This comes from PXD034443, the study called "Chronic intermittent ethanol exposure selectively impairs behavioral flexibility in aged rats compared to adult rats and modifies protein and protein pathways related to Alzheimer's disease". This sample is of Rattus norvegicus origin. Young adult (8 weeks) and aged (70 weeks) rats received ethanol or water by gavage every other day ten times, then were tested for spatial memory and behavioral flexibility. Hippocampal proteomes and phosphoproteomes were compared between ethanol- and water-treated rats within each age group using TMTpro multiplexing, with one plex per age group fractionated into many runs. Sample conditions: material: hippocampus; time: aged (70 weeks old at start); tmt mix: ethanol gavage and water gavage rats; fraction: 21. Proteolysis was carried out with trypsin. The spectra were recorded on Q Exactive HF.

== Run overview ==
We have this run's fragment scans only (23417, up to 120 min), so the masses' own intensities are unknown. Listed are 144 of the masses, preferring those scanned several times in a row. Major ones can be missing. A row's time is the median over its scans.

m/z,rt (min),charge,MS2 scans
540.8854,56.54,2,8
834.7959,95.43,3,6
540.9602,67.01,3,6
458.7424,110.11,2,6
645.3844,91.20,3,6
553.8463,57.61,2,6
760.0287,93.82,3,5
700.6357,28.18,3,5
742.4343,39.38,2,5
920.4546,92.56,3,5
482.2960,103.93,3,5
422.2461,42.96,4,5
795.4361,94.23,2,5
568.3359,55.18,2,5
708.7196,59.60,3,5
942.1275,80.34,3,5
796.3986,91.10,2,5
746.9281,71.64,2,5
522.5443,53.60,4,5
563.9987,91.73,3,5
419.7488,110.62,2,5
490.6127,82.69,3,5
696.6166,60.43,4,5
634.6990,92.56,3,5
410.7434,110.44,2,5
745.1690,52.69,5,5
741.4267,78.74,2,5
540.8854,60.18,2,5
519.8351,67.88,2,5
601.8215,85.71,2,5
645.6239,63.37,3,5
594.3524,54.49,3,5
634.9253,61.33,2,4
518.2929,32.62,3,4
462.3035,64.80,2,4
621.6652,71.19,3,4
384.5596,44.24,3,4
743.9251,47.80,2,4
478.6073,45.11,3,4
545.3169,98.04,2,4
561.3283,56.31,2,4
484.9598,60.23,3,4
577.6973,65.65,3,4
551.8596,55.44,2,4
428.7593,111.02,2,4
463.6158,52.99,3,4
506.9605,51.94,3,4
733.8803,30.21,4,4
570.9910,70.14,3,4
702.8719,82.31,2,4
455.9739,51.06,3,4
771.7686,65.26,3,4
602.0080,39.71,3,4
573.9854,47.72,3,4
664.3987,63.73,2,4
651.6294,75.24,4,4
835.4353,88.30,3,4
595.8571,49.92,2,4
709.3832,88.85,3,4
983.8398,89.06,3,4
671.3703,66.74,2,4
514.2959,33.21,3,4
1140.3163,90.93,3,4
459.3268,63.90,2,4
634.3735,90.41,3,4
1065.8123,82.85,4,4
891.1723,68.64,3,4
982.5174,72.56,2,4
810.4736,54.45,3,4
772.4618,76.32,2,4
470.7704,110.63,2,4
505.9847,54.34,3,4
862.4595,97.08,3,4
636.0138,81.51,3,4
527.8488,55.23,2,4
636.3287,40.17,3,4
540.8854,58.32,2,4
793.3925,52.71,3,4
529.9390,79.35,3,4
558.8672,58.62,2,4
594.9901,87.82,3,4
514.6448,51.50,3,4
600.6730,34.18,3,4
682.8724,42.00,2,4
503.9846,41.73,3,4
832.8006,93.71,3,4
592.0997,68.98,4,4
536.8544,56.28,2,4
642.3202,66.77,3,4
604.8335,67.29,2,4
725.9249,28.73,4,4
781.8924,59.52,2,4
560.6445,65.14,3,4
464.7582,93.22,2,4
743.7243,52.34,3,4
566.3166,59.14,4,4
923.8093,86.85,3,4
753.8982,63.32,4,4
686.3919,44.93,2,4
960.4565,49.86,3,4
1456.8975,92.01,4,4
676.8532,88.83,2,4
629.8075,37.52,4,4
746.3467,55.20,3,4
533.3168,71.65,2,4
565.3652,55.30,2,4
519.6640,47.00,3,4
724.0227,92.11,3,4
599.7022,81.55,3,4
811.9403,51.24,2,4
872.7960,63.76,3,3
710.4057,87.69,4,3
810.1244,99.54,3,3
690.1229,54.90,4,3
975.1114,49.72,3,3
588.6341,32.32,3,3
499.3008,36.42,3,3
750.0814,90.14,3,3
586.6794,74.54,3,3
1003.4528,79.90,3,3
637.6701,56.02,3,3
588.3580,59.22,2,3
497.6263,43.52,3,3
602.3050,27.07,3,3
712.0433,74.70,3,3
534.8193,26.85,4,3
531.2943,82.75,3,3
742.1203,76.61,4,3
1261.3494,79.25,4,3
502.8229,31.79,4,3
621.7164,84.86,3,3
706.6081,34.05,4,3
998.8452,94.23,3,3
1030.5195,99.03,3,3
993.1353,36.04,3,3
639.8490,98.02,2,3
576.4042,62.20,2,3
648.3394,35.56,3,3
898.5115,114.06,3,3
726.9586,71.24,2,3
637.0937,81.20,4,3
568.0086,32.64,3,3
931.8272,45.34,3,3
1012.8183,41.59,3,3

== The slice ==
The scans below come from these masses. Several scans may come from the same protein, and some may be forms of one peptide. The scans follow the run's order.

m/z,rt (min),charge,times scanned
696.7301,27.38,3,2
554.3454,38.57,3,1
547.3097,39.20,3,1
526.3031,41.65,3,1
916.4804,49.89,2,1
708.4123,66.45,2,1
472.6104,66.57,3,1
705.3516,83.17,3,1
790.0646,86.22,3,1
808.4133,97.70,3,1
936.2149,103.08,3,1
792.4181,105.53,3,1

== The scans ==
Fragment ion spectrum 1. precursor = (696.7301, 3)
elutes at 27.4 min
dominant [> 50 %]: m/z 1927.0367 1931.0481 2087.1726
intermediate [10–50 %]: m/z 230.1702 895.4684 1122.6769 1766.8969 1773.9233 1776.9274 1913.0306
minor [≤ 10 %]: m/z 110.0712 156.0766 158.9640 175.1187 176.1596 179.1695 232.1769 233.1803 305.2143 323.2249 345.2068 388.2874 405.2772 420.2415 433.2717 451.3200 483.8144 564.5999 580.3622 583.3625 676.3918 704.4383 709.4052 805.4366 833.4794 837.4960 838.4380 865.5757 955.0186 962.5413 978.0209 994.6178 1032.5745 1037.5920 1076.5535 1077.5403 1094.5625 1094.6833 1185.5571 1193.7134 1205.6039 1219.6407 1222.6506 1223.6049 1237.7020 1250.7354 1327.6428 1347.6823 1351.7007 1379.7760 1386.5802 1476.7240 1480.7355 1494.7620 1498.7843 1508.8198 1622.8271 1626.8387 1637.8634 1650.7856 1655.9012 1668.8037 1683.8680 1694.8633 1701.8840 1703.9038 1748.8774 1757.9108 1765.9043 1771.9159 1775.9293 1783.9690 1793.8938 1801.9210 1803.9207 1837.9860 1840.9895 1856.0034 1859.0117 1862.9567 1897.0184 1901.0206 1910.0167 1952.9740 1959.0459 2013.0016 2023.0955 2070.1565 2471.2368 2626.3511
Assigned peaks: 451.3200 (y1 +K(tmtpro)) | 580.3622 (y2 +E) | 709.4052 (y3 +E) | 895.4684 (y5 +GE) | 1094.5625 (y7 +QA) | 1223.6049 (y8 +E) | 1655.9012 (y9 +K(tmtpro)) | 433.2717 (b1 +(tmtpro)-Q) | 865.5757 (b2 +K(tmtpro)) | 994.6178 (b3 +E) | 1122.6769 (b4 +Q) | 1193.7134 (b5 +A) | 1250.7354 (b6 +G) | 1379.7760 (b7 +E) | 1508.8198 (b8 +E) | 1637.8634 (b9 +E) | 1076.5535 (y7-H2O) | 1077.5403 (y7-NH3) | 1205.6039 (y8-H2O) | 405.2772 (a1) | 1094.6833 (a4) | 305.2143 (tag ion)
Peptide matches:
- (tmtpro)-QK(tmtpro)EQAGEEEK(tmtpro) [0.99]

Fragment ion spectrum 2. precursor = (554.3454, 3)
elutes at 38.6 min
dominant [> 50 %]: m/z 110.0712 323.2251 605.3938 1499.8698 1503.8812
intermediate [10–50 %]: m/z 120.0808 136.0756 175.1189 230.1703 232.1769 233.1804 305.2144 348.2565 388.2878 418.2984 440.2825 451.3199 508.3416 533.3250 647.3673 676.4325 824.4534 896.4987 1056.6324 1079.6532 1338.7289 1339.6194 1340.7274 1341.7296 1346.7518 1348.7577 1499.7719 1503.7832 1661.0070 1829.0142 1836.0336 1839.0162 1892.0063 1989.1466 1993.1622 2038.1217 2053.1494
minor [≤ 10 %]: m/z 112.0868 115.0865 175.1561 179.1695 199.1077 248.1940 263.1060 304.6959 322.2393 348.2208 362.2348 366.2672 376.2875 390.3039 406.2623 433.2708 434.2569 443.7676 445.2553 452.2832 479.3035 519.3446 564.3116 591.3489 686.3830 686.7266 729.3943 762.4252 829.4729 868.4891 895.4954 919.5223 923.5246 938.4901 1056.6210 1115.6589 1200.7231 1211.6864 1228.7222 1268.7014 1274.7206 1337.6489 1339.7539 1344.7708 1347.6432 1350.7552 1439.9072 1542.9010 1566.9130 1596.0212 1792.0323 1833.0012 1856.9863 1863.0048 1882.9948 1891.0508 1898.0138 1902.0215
Assigned peaks: no ion series assigned
Peptide matches: no reliable match

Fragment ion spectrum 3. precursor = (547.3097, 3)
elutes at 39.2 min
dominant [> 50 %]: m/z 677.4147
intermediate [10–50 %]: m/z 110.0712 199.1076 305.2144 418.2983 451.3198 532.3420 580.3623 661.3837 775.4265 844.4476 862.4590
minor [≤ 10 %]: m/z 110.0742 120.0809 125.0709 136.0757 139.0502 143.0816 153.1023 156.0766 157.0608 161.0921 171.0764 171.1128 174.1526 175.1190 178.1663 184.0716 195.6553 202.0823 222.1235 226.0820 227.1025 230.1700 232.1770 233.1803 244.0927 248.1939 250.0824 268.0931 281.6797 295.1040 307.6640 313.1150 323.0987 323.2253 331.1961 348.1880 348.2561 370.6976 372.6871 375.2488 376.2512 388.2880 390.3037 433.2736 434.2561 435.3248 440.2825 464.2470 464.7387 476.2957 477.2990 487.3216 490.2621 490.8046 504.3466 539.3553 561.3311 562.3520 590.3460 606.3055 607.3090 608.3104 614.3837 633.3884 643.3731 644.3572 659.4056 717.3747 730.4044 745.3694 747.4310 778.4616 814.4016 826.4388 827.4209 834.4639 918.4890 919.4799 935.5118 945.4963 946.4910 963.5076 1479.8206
Assigned peaks: 451.3198 (y1 +K(tmtpro)) | 580.3623 (y2 +E) | 677.4147 (y3 +P) | 778.4616 (y4 +T) | 418.2983 (b1 +(tmtpro)-L) | 532.3420 (b2 +N) | 661.3837 (b3 +E) | 775.4265 (b4 +N) | 862.4590 (b5 +S) | 963.5076 (b6 +T) | 562.3520 (y2-H2O) | 281.6797 (y2-H2O++) | 659.4056 (y3-H2O) | 643.3731 (b3-H2O) | 644.3572 (b3-NH3) | 844.4476 (b5-H2O) | 945.4963 (b6-H2O) | 390.3037 (a1) | 504.3466 (a2) | 633.3884 (a3) | 747.4310 (a4) | 834.4639 (a5) | 935.5118 (a6) | 171.1128 (internal TP-CO) | 184.0716 (internal NS-H2O) | 199.1076 (internal TP) | 202.0823 (internal NS) | 226.0820 (internal NE-H2O) | 227.1025 (internal PE) | 244.0927 (internal NE) | 305.2144 (tag ion)
Peptide matches:
- (tmtpro)-LNENSTPEK(tmtpro) [0.99]

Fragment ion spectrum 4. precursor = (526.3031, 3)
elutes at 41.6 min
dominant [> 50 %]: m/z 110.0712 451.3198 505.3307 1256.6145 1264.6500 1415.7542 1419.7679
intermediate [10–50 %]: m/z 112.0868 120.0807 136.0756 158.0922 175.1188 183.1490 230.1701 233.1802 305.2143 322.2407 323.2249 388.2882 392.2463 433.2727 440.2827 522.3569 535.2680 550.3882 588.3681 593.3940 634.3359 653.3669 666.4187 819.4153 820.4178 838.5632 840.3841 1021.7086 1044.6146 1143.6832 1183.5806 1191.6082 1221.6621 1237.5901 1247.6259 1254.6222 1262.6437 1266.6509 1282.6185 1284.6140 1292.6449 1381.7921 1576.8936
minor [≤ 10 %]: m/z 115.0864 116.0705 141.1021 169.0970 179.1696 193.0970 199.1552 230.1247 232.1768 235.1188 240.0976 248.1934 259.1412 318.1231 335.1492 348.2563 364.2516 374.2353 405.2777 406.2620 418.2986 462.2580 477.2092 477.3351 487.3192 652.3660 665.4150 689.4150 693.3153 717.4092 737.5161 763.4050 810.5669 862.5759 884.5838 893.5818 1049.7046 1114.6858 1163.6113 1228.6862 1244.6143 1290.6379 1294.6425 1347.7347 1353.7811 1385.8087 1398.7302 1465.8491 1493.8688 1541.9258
Assigned peaks: 175.1188 (y1 +R) | 335.1492 (y2 +C(cam)) | 693.3153 (y5 +C(cam)VV) | 840.3841 (y6 +F) | 737.5161 (b1 +(tmtpro)-K(tmtpro)) | 884.5838 (b2 +F) | 1044.6146 (b3 +C(cam)) | 1143.6832 (b4 +V) | 158.0922 (y1-NH3) | 318.1231 (y2-NH3) | 1576.8936 (p) | 112.0868 (imm R-NH3) | 120.0807 (imm F) | 305.2143 (tag ion)
Peptide matches:
- (tmtpro)-K(tmtpro)FC(cam)VVC(cam)R [0.90]

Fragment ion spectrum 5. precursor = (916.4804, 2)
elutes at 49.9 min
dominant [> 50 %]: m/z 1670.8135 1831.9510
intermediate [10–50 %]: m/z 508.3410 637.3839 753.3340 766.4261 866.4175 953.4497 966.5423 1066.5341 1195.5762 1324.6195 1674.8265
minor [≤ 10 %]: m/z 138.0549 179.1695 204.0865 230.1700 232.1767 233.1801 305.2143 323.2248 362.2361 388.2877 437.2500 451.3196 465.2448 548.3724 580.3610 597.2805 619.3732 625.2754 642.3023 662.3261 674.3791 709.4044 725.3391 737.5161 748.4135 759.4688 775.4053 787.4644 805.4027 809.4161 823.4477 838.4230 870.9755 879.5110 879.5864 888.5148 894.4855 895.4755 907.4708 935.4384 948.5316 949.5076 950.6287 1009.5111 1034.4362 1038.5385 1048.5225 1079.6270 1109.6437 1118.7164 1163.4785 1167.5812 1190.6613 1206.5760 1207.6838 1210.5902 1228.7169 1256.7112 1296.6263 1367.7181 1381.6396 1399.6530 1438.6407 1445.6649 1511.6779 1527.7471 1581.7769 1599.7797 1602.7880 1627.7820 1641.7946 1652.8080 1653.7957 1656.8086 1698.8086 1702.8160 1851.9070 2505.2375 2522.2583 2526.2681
Assigned peaks: 451.3196 (y1 +K(tmtpro)) | 508.3410 (y2 +G) | 637.3839 (y3 +E) | 766.4261 (y4 +E) | 879.5110 (y5 +I) | 966.5423 (y6 +S) | 1079.6270 (y7 +I) | 1207.6838 (y8 +Q) | 1367.7181 (y9 +C(cam)) | 465.2448 (b1 +(tmtpro)-C(cam)) | 625.2754 (b2 +C(cam)) | 753.3340 (b3 +Q) | 866.4175 (b4 +I) | 953.4497 (b5 +S) | 1066.5341 (b6 +I) | 1195.5762 (b7 +E) | 1324.6195 (b8 +E) | 1381.6396 (b9 +G) | 619.3732 (y3-H2O) | 748.4135 (y4-H2O) | 948.5316 (y6-H2O) | 949.5076 (y6-NH3) | 1190.6613 (y8-NH3) | 935.4384 (b5-H2O) | 1048.5225 (b6-H2O) | 437.2500 (a1) | 597.2805 (a2) | 725.3391 (a3) | 838.4230 (a4) | 1038.5385 (a6) | 1167.5812 (a7) | 1296.6263 (a8) | 907.4708 (p-H2O++) | 1831.9510 (p) | 305.2143 (tag ion)
Peptide matches:
- (tmtpro)-C(cam)C(cam)QISIEEGK(tmtpro) [0.99]

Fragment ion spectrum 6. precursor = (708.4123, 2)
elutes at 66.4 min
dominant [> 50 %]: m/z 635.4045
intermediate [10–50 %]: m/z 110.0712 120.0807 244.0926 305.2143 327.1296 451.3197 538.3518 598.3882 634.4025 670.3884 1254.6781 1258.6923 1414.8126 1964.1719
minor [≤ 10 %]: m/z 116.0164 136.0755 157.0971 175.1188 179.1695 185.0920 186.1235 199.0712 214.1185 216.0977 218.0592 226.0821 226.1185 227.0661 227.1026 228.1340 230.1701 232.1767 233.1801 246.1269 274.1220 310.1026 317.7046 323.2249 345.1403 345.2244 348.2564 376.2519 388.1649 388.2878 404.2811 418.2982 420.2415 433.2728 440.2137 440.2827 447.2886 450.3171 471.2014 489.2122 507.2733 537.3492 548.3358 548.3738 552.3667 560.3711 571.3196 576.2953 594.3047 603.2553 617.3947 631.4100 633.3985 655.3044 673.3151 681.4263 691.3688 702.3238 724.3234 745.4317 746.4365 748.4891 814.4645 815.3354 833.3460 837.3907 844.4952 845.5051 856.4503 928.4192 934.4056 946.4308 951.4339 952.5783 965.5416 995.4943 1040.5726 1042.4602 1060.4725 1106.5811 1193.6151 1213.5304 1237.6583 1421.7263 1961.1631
Assigned peaks: 175.1188 (y1 +R) | 345.2244 (y3 +LG) | 571.3196 (y5 +PE) | 670.3884 (y6 +V) | 856.4503 (y8 +AD) | 1040.5726 (y10 +AL) | 376.2519 (b1 +(tmtpro)-A) | 447.2886 (b2 +A) | 560.3711 (b3 +L) | 631.4100 (b4 +A) | 746.4365 (b5 +D) | 845.5051 (b6 +V) | 348.2564 (a1) | 305.2143 (tag ion)
Peptide matches:
- (tmtpro)-AALADVPELGR [0.90]

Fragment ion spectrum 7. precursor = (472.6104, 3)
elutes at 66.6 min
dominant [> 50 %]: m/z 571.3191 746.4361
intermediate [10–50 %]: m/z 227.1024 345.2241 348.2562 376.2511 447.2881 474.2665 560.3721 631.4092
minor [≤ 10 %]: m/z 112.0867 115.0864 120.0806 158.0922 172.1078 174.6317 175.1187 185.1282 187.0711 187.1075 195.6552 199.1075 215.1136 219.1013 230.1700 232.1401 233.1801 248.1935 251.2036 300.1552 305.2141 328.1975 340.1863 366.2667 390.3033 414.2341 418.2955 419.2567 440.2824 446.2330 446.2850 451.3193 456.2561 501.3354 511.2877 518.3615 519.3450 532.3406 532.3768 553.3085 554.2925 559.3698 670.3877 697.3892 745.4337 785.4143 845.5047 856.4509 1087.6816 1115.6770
The same neutral mass as scan 6, at another charge and at about the same time. Recurring here: scan 6's b4, b5, b6, y1, y3, y5, y6 and y8.
Assigned peaks: 175.1187 (y1 +R) | 232.1401 (y2 +G) | 345.2241 (y3 +L) | 474.2665 (y4 +E) | 571.3191 (y5 +P) | 670.3877 (y6 +V) | 785.4143 (y7 +D) | 856.4509 (y8 +A) | 376.2511 (b1 +(tmtpro)-A) | 447.2881 (b2 +A) | 560.3721 (b3 +L) | 631.4092 (b4 +A) | 746.4361 (b5 +D) | 845.5047 (b6 +V) | 158.0922 (y1-NH3) | 215.1136 (y2-NH3) | 328.1975 (y3-NH3) | 456.2561 (y4-H2O) | 553.3085 (y5-H2O) | 554.2925 (y5-NH3) | 348.2562 (a1) | 532.3768 (a3) | 185.1282 (internal AL) | 187.0711 (internal AD) | 199.1075 (internal PE-CO) | 227.1024 (internal PE) | 300.1552 (internal LAD) | 340.1863 (internal PEL) | 112.0867 (imm R-NH3) | 305.2141 (tag ion)
Peptide matches:
- (tmtpro)-AALADVPELGR [0.99]

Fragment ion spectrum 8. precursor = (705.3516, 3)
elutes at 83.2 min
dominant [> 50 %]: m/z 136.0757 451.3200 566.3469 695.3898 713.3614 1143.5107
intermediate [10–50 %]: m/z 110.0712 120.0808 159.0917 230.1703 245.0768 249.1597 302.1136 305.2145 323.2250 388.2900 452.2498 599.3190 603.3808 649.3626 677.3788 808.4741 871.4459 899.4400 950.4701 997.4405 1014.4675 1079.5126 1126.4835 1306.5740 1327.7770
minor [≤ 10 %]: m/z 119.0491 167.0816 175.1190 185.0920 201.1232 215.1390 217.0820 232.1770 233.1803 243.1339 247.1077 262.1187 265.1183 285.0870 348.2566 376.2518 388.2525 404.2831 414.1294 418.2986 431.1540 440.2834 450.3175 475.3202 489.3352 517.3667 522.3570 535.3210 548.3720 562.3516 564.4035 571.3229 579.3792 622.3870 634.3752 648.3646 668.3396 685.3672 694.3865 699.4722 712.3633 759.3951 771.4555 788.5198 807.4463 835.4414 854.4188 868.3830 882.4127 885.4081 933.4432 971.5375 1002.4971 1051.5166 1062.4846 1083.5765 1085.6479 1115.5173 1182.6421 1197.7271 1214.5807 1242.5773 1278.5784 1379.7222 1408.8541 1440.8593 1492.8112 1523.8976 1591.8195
Assigned peaks: 451.3200 (y1 +K(tmtpro)) | 566.3469 (y2 +D) | 695.3898 (y3 +E) | 808.4741 (y4 +I) | 971.5375 (y5 +Y) | 452.2498 (b1 +(tmtpro)-M(ox)) | 599.3190 (b2 +F) | 713.3614 (b3 +N) | 899.4400 (b4 +W) | 1014.4675 (b5 +D) | 1143.5107 (b6 +E) | 1306.5740 (b7 +Y) | 677.3788 (y3-H2O) | 535.3210 (b2-CH4SO) | 649.3626 (b3-CH4SO) | 835.4414 (b4-CH4SO) | 882.4127 (b4-NH3) | 950.4701 (b5-CH4SO) | 997.4405 (b5-NH3) | 1079.5126 (b6-CH4SO) | 1126.4835 (b6-NH3) | 1242.5773 (b7-CH4SO) | 571.3229 (a2) | 685.3672 (a3) | 871.4459 (a4) | 1115.5173 (a6) | 1278.5784 (a7) | 215.1390 (internal IE-CO) | 217.0820 (internal DE-CO) | 243.1339 (internal IE) | 245.0768 (internal DE) | 262.1187 (internal FN) | 302.1136 (internal WD) | 431.1540 (internal WDE) | 120.0808 (imm F) | 136.0757 (imm Y) | 159.0917 (imm W) | 305.2145 (tag ion)
Peptide matches:
- (tmtpro)-M(ox)FNWDEYIEDK(tmtpro) [0.99]

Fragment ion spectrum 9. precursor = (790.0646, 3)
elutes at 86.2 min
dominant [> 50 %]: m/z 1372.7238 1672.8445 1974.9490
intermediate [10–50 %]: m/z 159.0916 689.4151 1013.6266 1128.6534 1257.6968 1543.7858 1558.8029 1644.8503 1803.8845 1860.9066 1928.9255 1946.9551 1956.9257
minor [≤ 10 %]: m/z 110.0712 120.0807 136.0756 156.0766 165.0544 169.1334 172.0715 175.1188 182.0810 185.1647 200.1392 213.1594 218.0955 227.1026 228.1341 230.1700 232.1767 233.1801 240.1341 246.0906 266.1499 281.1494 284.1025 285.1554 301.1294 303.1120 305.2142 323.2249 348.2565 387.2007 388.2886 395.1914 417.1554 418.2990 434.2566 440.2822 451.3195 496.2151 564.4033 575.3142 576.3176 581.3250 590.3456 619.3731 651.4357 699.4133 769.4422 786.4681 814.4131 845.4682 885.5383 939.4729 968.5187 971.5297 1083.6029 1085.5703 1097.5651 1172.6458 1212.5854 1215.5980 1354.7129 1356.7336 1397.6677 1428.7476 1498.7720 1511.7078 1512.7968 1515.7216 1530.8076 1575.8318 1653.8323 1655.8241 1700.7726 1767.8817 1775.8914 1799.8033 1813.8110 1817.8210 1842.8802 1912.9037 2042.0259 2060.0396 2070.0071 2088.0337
Assigned peaks: 182.0810 (y1 +Y) | 281.1494 (y2 +V) | 434.2566 (b1 +(tmtpro)-E) | 581.3250 (b2 +F) | 1013.6266 (b3 +K(tmtpro)) | 1128.6534 (b4 +D) | 1257.6968 (b5 +E) | 1372.7238 (b6 +D) | 1558.8029 (b7 +W) | 1672.8445 (b8 +N) | 1803.8845 (b9 +M) | 1860.9066 (b10 +G) | 1974.9490 (b11 +N) | 2088.0337 (b12 +I) | 1354.7129 (b6-H2O) | 1655.8241 (b8-NH3) | 1842.8802 (b10-H2O) | 1956.9257 (b11-H2O) | 2070.0071 (b12-H2O) | 1530.8076 (a7) | 1644.8503 (a8) | 1775.8914 (a9) | 1946.9551 (a11) | 2060.0396 (a12) | 172.0715 (internal GN) | 185.1647 (internal IV-CO) | 200.1392 (internal NI-CO) | 213.1594 (internal IV) | 218.0955 (internal NM-CO) | 228.1341 (internal NI) | 246.0906 (internal NM) | 285.1554 (internal GNI) | 301.1294 (internal WN) | 303.1120 (internal NMG) | 417.1554 (internal NMGN) | 120.0807 (imm F) | 136.0756 (imm Y) | 159.0916 (imm W) | 305.2142 (tag ion)
Peptide matches:
- (tmtpro)-EFK(tmtpro)DEDWNMGNIVY [0.99]

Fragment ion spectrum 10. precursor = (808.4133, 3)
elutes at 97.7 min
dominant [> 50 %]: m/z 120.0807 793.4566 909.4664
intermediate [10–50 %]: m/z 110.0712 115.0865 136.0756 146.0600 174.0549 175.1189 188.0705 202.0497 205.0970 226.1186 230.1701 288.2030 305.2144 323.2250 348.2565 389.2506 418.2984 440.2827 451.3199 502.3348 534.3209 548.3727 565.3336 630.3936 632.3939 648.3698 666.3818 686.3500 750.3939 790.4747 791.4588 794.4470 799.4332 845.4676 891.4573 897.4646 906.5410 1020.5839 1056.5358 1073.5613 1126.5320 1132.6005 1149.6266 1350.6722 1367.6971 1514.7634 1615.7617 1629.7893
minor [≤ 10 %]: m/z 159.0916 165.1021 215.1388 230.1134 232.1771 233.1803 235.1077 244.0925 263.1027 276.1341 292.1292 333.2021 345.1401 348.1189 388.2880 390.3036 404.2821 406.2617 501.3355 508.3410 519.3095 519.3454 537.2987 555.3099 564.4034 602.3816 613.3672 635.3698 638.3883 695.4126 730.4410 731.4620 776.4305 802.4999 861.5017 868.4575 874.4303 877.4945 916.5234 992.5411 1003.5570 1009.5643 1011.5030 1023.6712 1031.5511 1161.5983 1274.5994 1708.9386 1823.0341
Assigned peaks: 175.1189 (y1 +R) | 288.2030 (y2 +L) | 389.2506 (y3 +T) | 502.3348 (y4 +L) | 630.3936 (y5 +Q) | 793.4566 (y6 +Y) | 906.5410 (y7 +L) | 1020.5839 (y8 +N) | 1149.6266 (y9 +E) | 1367.6971 (y10 +W(diox)) | 1514.7634 (y11 +F) | 1629.7893 (y12 +D) | 418.2984 (b1 +(tmtpro)-L) | 565.3336 (b2 +M(ox)) | 666.3818 (b3 +T) | 794.4470 (b4 +Q) | 909.4664 (b5 +D) | 1056.5358 (b6 +F) | 1274.5994 (b7 +W(diox)) | 613.3672 (y5-NH3) | 1003.5570 (y8-NH3) | 1132.6005 (y9-NH3) | 1350.6722 (y10-NH3) | 501.3355 (b2-CH4SO) | 602.3816 (b3-CH4SO) | 648.3698 (b3-H2O) | 730.4410 (b4-CH4SO) | 776.4305 (b4-H2O) | 845.4676 (b5-CH4SO) | 891.4573 (b5-H2O) | 992.5411 (b6-CH4SO) | 390.3036 (a1) | 638.3883 (a3) | 215.1388 (internal LT) | 230.1134 (internal TQ) | 235.1077 (internal DF-CO) | 244.0925 (internal QD) | 263.1027 (internal DF) | 292.1292 (internal YQ) | 345.1401 (internal TQD) | 348.1189 (internal W(diox)E) | 120.0807 (imm F) | 136.0756 (imm Y) | 159.0916 (imm W) | 305.2144 (tag ion)
Peptide matches:
- (tmtpro)-LM(ox)TQDFW(diox)ENLYQLTLR [0.90]

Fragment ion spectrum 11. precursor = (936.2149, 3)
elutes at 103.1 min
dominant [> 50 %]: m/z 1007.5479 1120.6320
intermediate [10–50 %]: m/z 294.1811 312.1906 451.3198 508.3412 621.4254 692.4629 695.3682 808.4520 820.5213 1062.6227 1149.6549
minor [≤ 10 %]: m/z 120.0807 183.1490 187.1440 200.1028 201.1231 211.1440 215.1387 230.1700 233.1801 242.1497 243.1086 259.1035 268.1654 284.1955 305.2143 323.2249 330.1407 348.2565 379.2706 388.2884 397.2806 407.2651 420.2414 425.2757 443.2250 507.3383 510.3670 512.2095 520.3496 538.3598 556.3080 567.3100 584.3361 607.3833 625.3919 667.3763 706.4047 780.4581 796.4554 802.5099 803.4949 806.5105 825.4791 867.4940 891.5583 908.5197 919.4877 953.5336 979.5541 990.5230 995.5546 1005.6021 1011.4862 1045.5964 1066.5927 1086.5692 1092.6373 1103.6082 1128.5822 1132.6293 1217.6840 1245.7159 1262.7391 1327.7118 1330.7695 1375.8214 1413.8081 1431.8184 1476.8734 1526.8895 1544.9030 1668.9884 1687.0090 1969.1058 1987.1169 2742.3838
Assigned peaks: 451.3198 (y1 +K(tmtpro)) | 508.3412 (y2 +G) | 621.4254 (y3 +L) | 692.4629 (y4 +A) | 820.5213 (y5 +Q) | 891.5583 (y6 +A) | 1005.6021 (y7 +N) | 1062.6227 (y8 +G) | 1149.6549 (y9 +S) | 1262.7391 (y10 +L) | 1375.8214 (y11 +L) | 1476.8734 (y12 +T) | 1687.0090 (y14 +PL) | 420.2414 (b1 +(tmtpro)-D) | 567.3100 (b2 +F) | 695.3682 (b3 +Q) | 808.4520 (b4 +L) | 1007.5479 (b6 +QA) | 1120.6320 (b7 +L) | 1217.6840 (b8 +P) | 1330.7695 (b9 +L) | 1431.8184 (b10 +T) | 1544.9030 (b11 +L) | 1987.1169 (b16) | 803.4949 (y5-NH3) | 1045.5964 (y8-NH3) | 1132.6293 (y9-NH3) | 1245.7159 (y10-NH3) | 1668.9884 (y14-H2O) | 919.4877 (b5-NH3) | 990.5230 (b6-NH3) | 1103.6082 (b7-NH3) | 1413.8081 (b10-H2O) | 1526.8895 (b11-H2O) | 1969.1058 (b16-H2O) | 667.3763 (a3) | 780.4581 (a4) | 979.5541 (a6) | 1092.6373 (a7) | 183.1490 (internal LP-CO) | 187.1440 (internal LT-CO) | 200.1028 (internal QA) | 201.1231 (internal LS) | 211.1440 (internal LP) | 215.1387 (internal LT) | 242.1497 (internal QL) | 243.1086 (internal GNA) | 259.1035 (internal SGN) | 294.1811 (internal PLT-H2O) | 312.1906 (internal PLT) | 330.1407 (internal SGNA) | 425.2757 (internal LPLT) | 538.3598 (internal PLTLL) | 625.3919 (internal PLTLLS) | 120.0807 (imm F) | 305.2143 (tag ion)
Peptide matches:
- (tmtpro)-DFQLQALPLTLLSGNAQALGK(tmtpro) [0.99]

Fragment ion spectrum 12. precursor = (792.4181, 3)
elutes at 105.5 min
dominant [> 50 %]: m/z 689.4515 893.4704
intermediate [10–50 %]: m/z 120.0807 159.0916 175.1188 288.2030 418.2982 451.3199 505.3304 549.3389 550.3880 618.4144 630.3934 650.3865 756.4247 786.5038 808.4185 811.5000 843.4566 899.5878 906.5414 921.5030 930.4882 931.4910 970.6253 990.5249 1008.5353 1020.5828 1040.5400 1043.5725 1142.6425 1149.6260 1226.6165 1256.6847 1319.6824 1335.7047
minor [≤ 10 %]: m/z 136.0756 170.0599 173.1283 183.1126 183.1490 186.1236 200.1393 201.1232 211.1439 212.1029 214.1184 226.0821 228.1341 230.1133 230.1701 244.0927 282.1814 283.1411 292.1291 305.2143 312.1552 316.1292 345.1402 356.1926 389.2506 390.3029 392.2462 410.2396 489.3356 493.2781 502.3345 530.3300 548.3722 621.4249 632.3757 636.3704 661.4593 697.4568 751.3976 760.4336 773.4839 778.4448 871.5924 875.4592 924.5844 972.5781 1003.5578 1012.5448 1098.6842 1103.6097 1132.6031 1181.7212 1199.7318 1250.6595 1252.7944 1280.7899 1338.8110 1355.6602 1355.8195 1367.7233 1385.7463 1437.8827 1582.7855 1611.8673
Compared with scan 10, the neutral mass is about 47.99 Da lighter. Shared peaks include that scan's y1, y2, y3, y4, y5, y7, y8 and y9. Shifted by that mass: that scan's b7 to 1226.6165.
Assigned peaks: 175.1188 (y1 +R) | 288.2030 (y2 +L) | 389.2506 (y3 +T) | 502.3345 (y4 +L) | 630.3934 (y5 +Q) | 906.5414 (y7 +LY) | 1020.5828 (y8 +N) | 1149.6260 (y9 +E) | 1335.7047 (y10 +W) | 418.2982 (b1 +(tmtpro)-L) | 549.3389 (b2 +M) | 650.3865 (b3 +T) | 778.4448 (b4 +Q) | 893.4704 (b5 +D) | 1040.5400 (b6 +F) | 1226.6165 (b7 +W) | 1355.6602 (b8 +E) | 1582.7855 (b10 +NL) | 186.1236 (y3-H2O++) | 1003.5578 (y8-NH3) | 1132.6031 (y9-NH3) | 632.3757 (b3-H2O) | 760.4336 (b4-H2O) | 875.4592 (b5-H2O) | 390.3029 (a1) | 1012.5448 (a6) | 345.1402 (internal TQD) | 120.0807 (imm F) | 136.0756 (imm Y) | 159.0916 (imm W) | 305.2143 (tag ion)
Peptide matches:
- (tmtpro)-LMTQDFWENLYQLTLR [0.99]

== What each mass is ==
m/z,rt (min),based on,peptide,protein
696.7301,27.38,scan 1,(tmtpro)-QK(tmtpro)EQAGEEEK(tmtpro),Scn2a
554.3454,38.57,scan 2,unknown,-
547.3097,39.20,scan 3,(tmtpro)-LNENSTPEK(tmtpro),Scn2a
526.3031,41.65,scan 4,(tmtpro)-K(tmtpro)FC(cam)VVC(cam)R,Dgkq
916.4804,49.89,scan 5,(tmtpro)-C(cam)C(cam)QISIEEGK(tmtpro),Scn2a
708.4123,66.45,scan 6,(tmtpro)-AALADVPELGR,Gbe1
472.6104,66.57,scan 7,(tmtpro)-AALADVPELGR,Gbe1
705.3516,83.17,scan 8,(tmtpro)-M(ox)FNWDEYIEDK(tmtpro),Scn2a
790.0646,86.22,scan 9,(tmtpro)-EFK(tmtpro)DEDWNMGNIVY,Gbe1
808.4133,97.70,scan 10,(tmtpro)-LM(ox)TQDFW(diox)ENLYQLTLR,Scn2a (or a close relative)
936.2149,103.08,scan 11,(tmtpro)-DFQLQALPLTLLSGNAQALGK(tmtpro),Dgkq
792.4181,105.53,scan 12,(tmtpro)-LMTQDFWENLYQLTLR,Scn2a (or a close relative)

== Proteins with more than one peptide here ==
- Scans 1, 3, 5, 8, 10 and 12: 5 peptides of Sodium channel protein type 2 subunit alpha (Scn2a, P04775). These scans cover residues 313-323, 380-395, 510-519, 1181-1190 and 1954-1962 of its 2005 residues. 1 of the peptides could also come from a close relative.
- Scans 4 and 11: 2 peptides of Diacylglycerol kinase theta (Dgkq, D3ZEY4). These scans cover residues 127-133 and 340-360 of its 937 residues.
- Scans 6, 7 and 9: 2 peptides of 1,4-alpha-glucan branching enzyme (Gbe1, A0A0G2JTB2). These scans cover residues 20-30 and 449-462 of its 727 residues.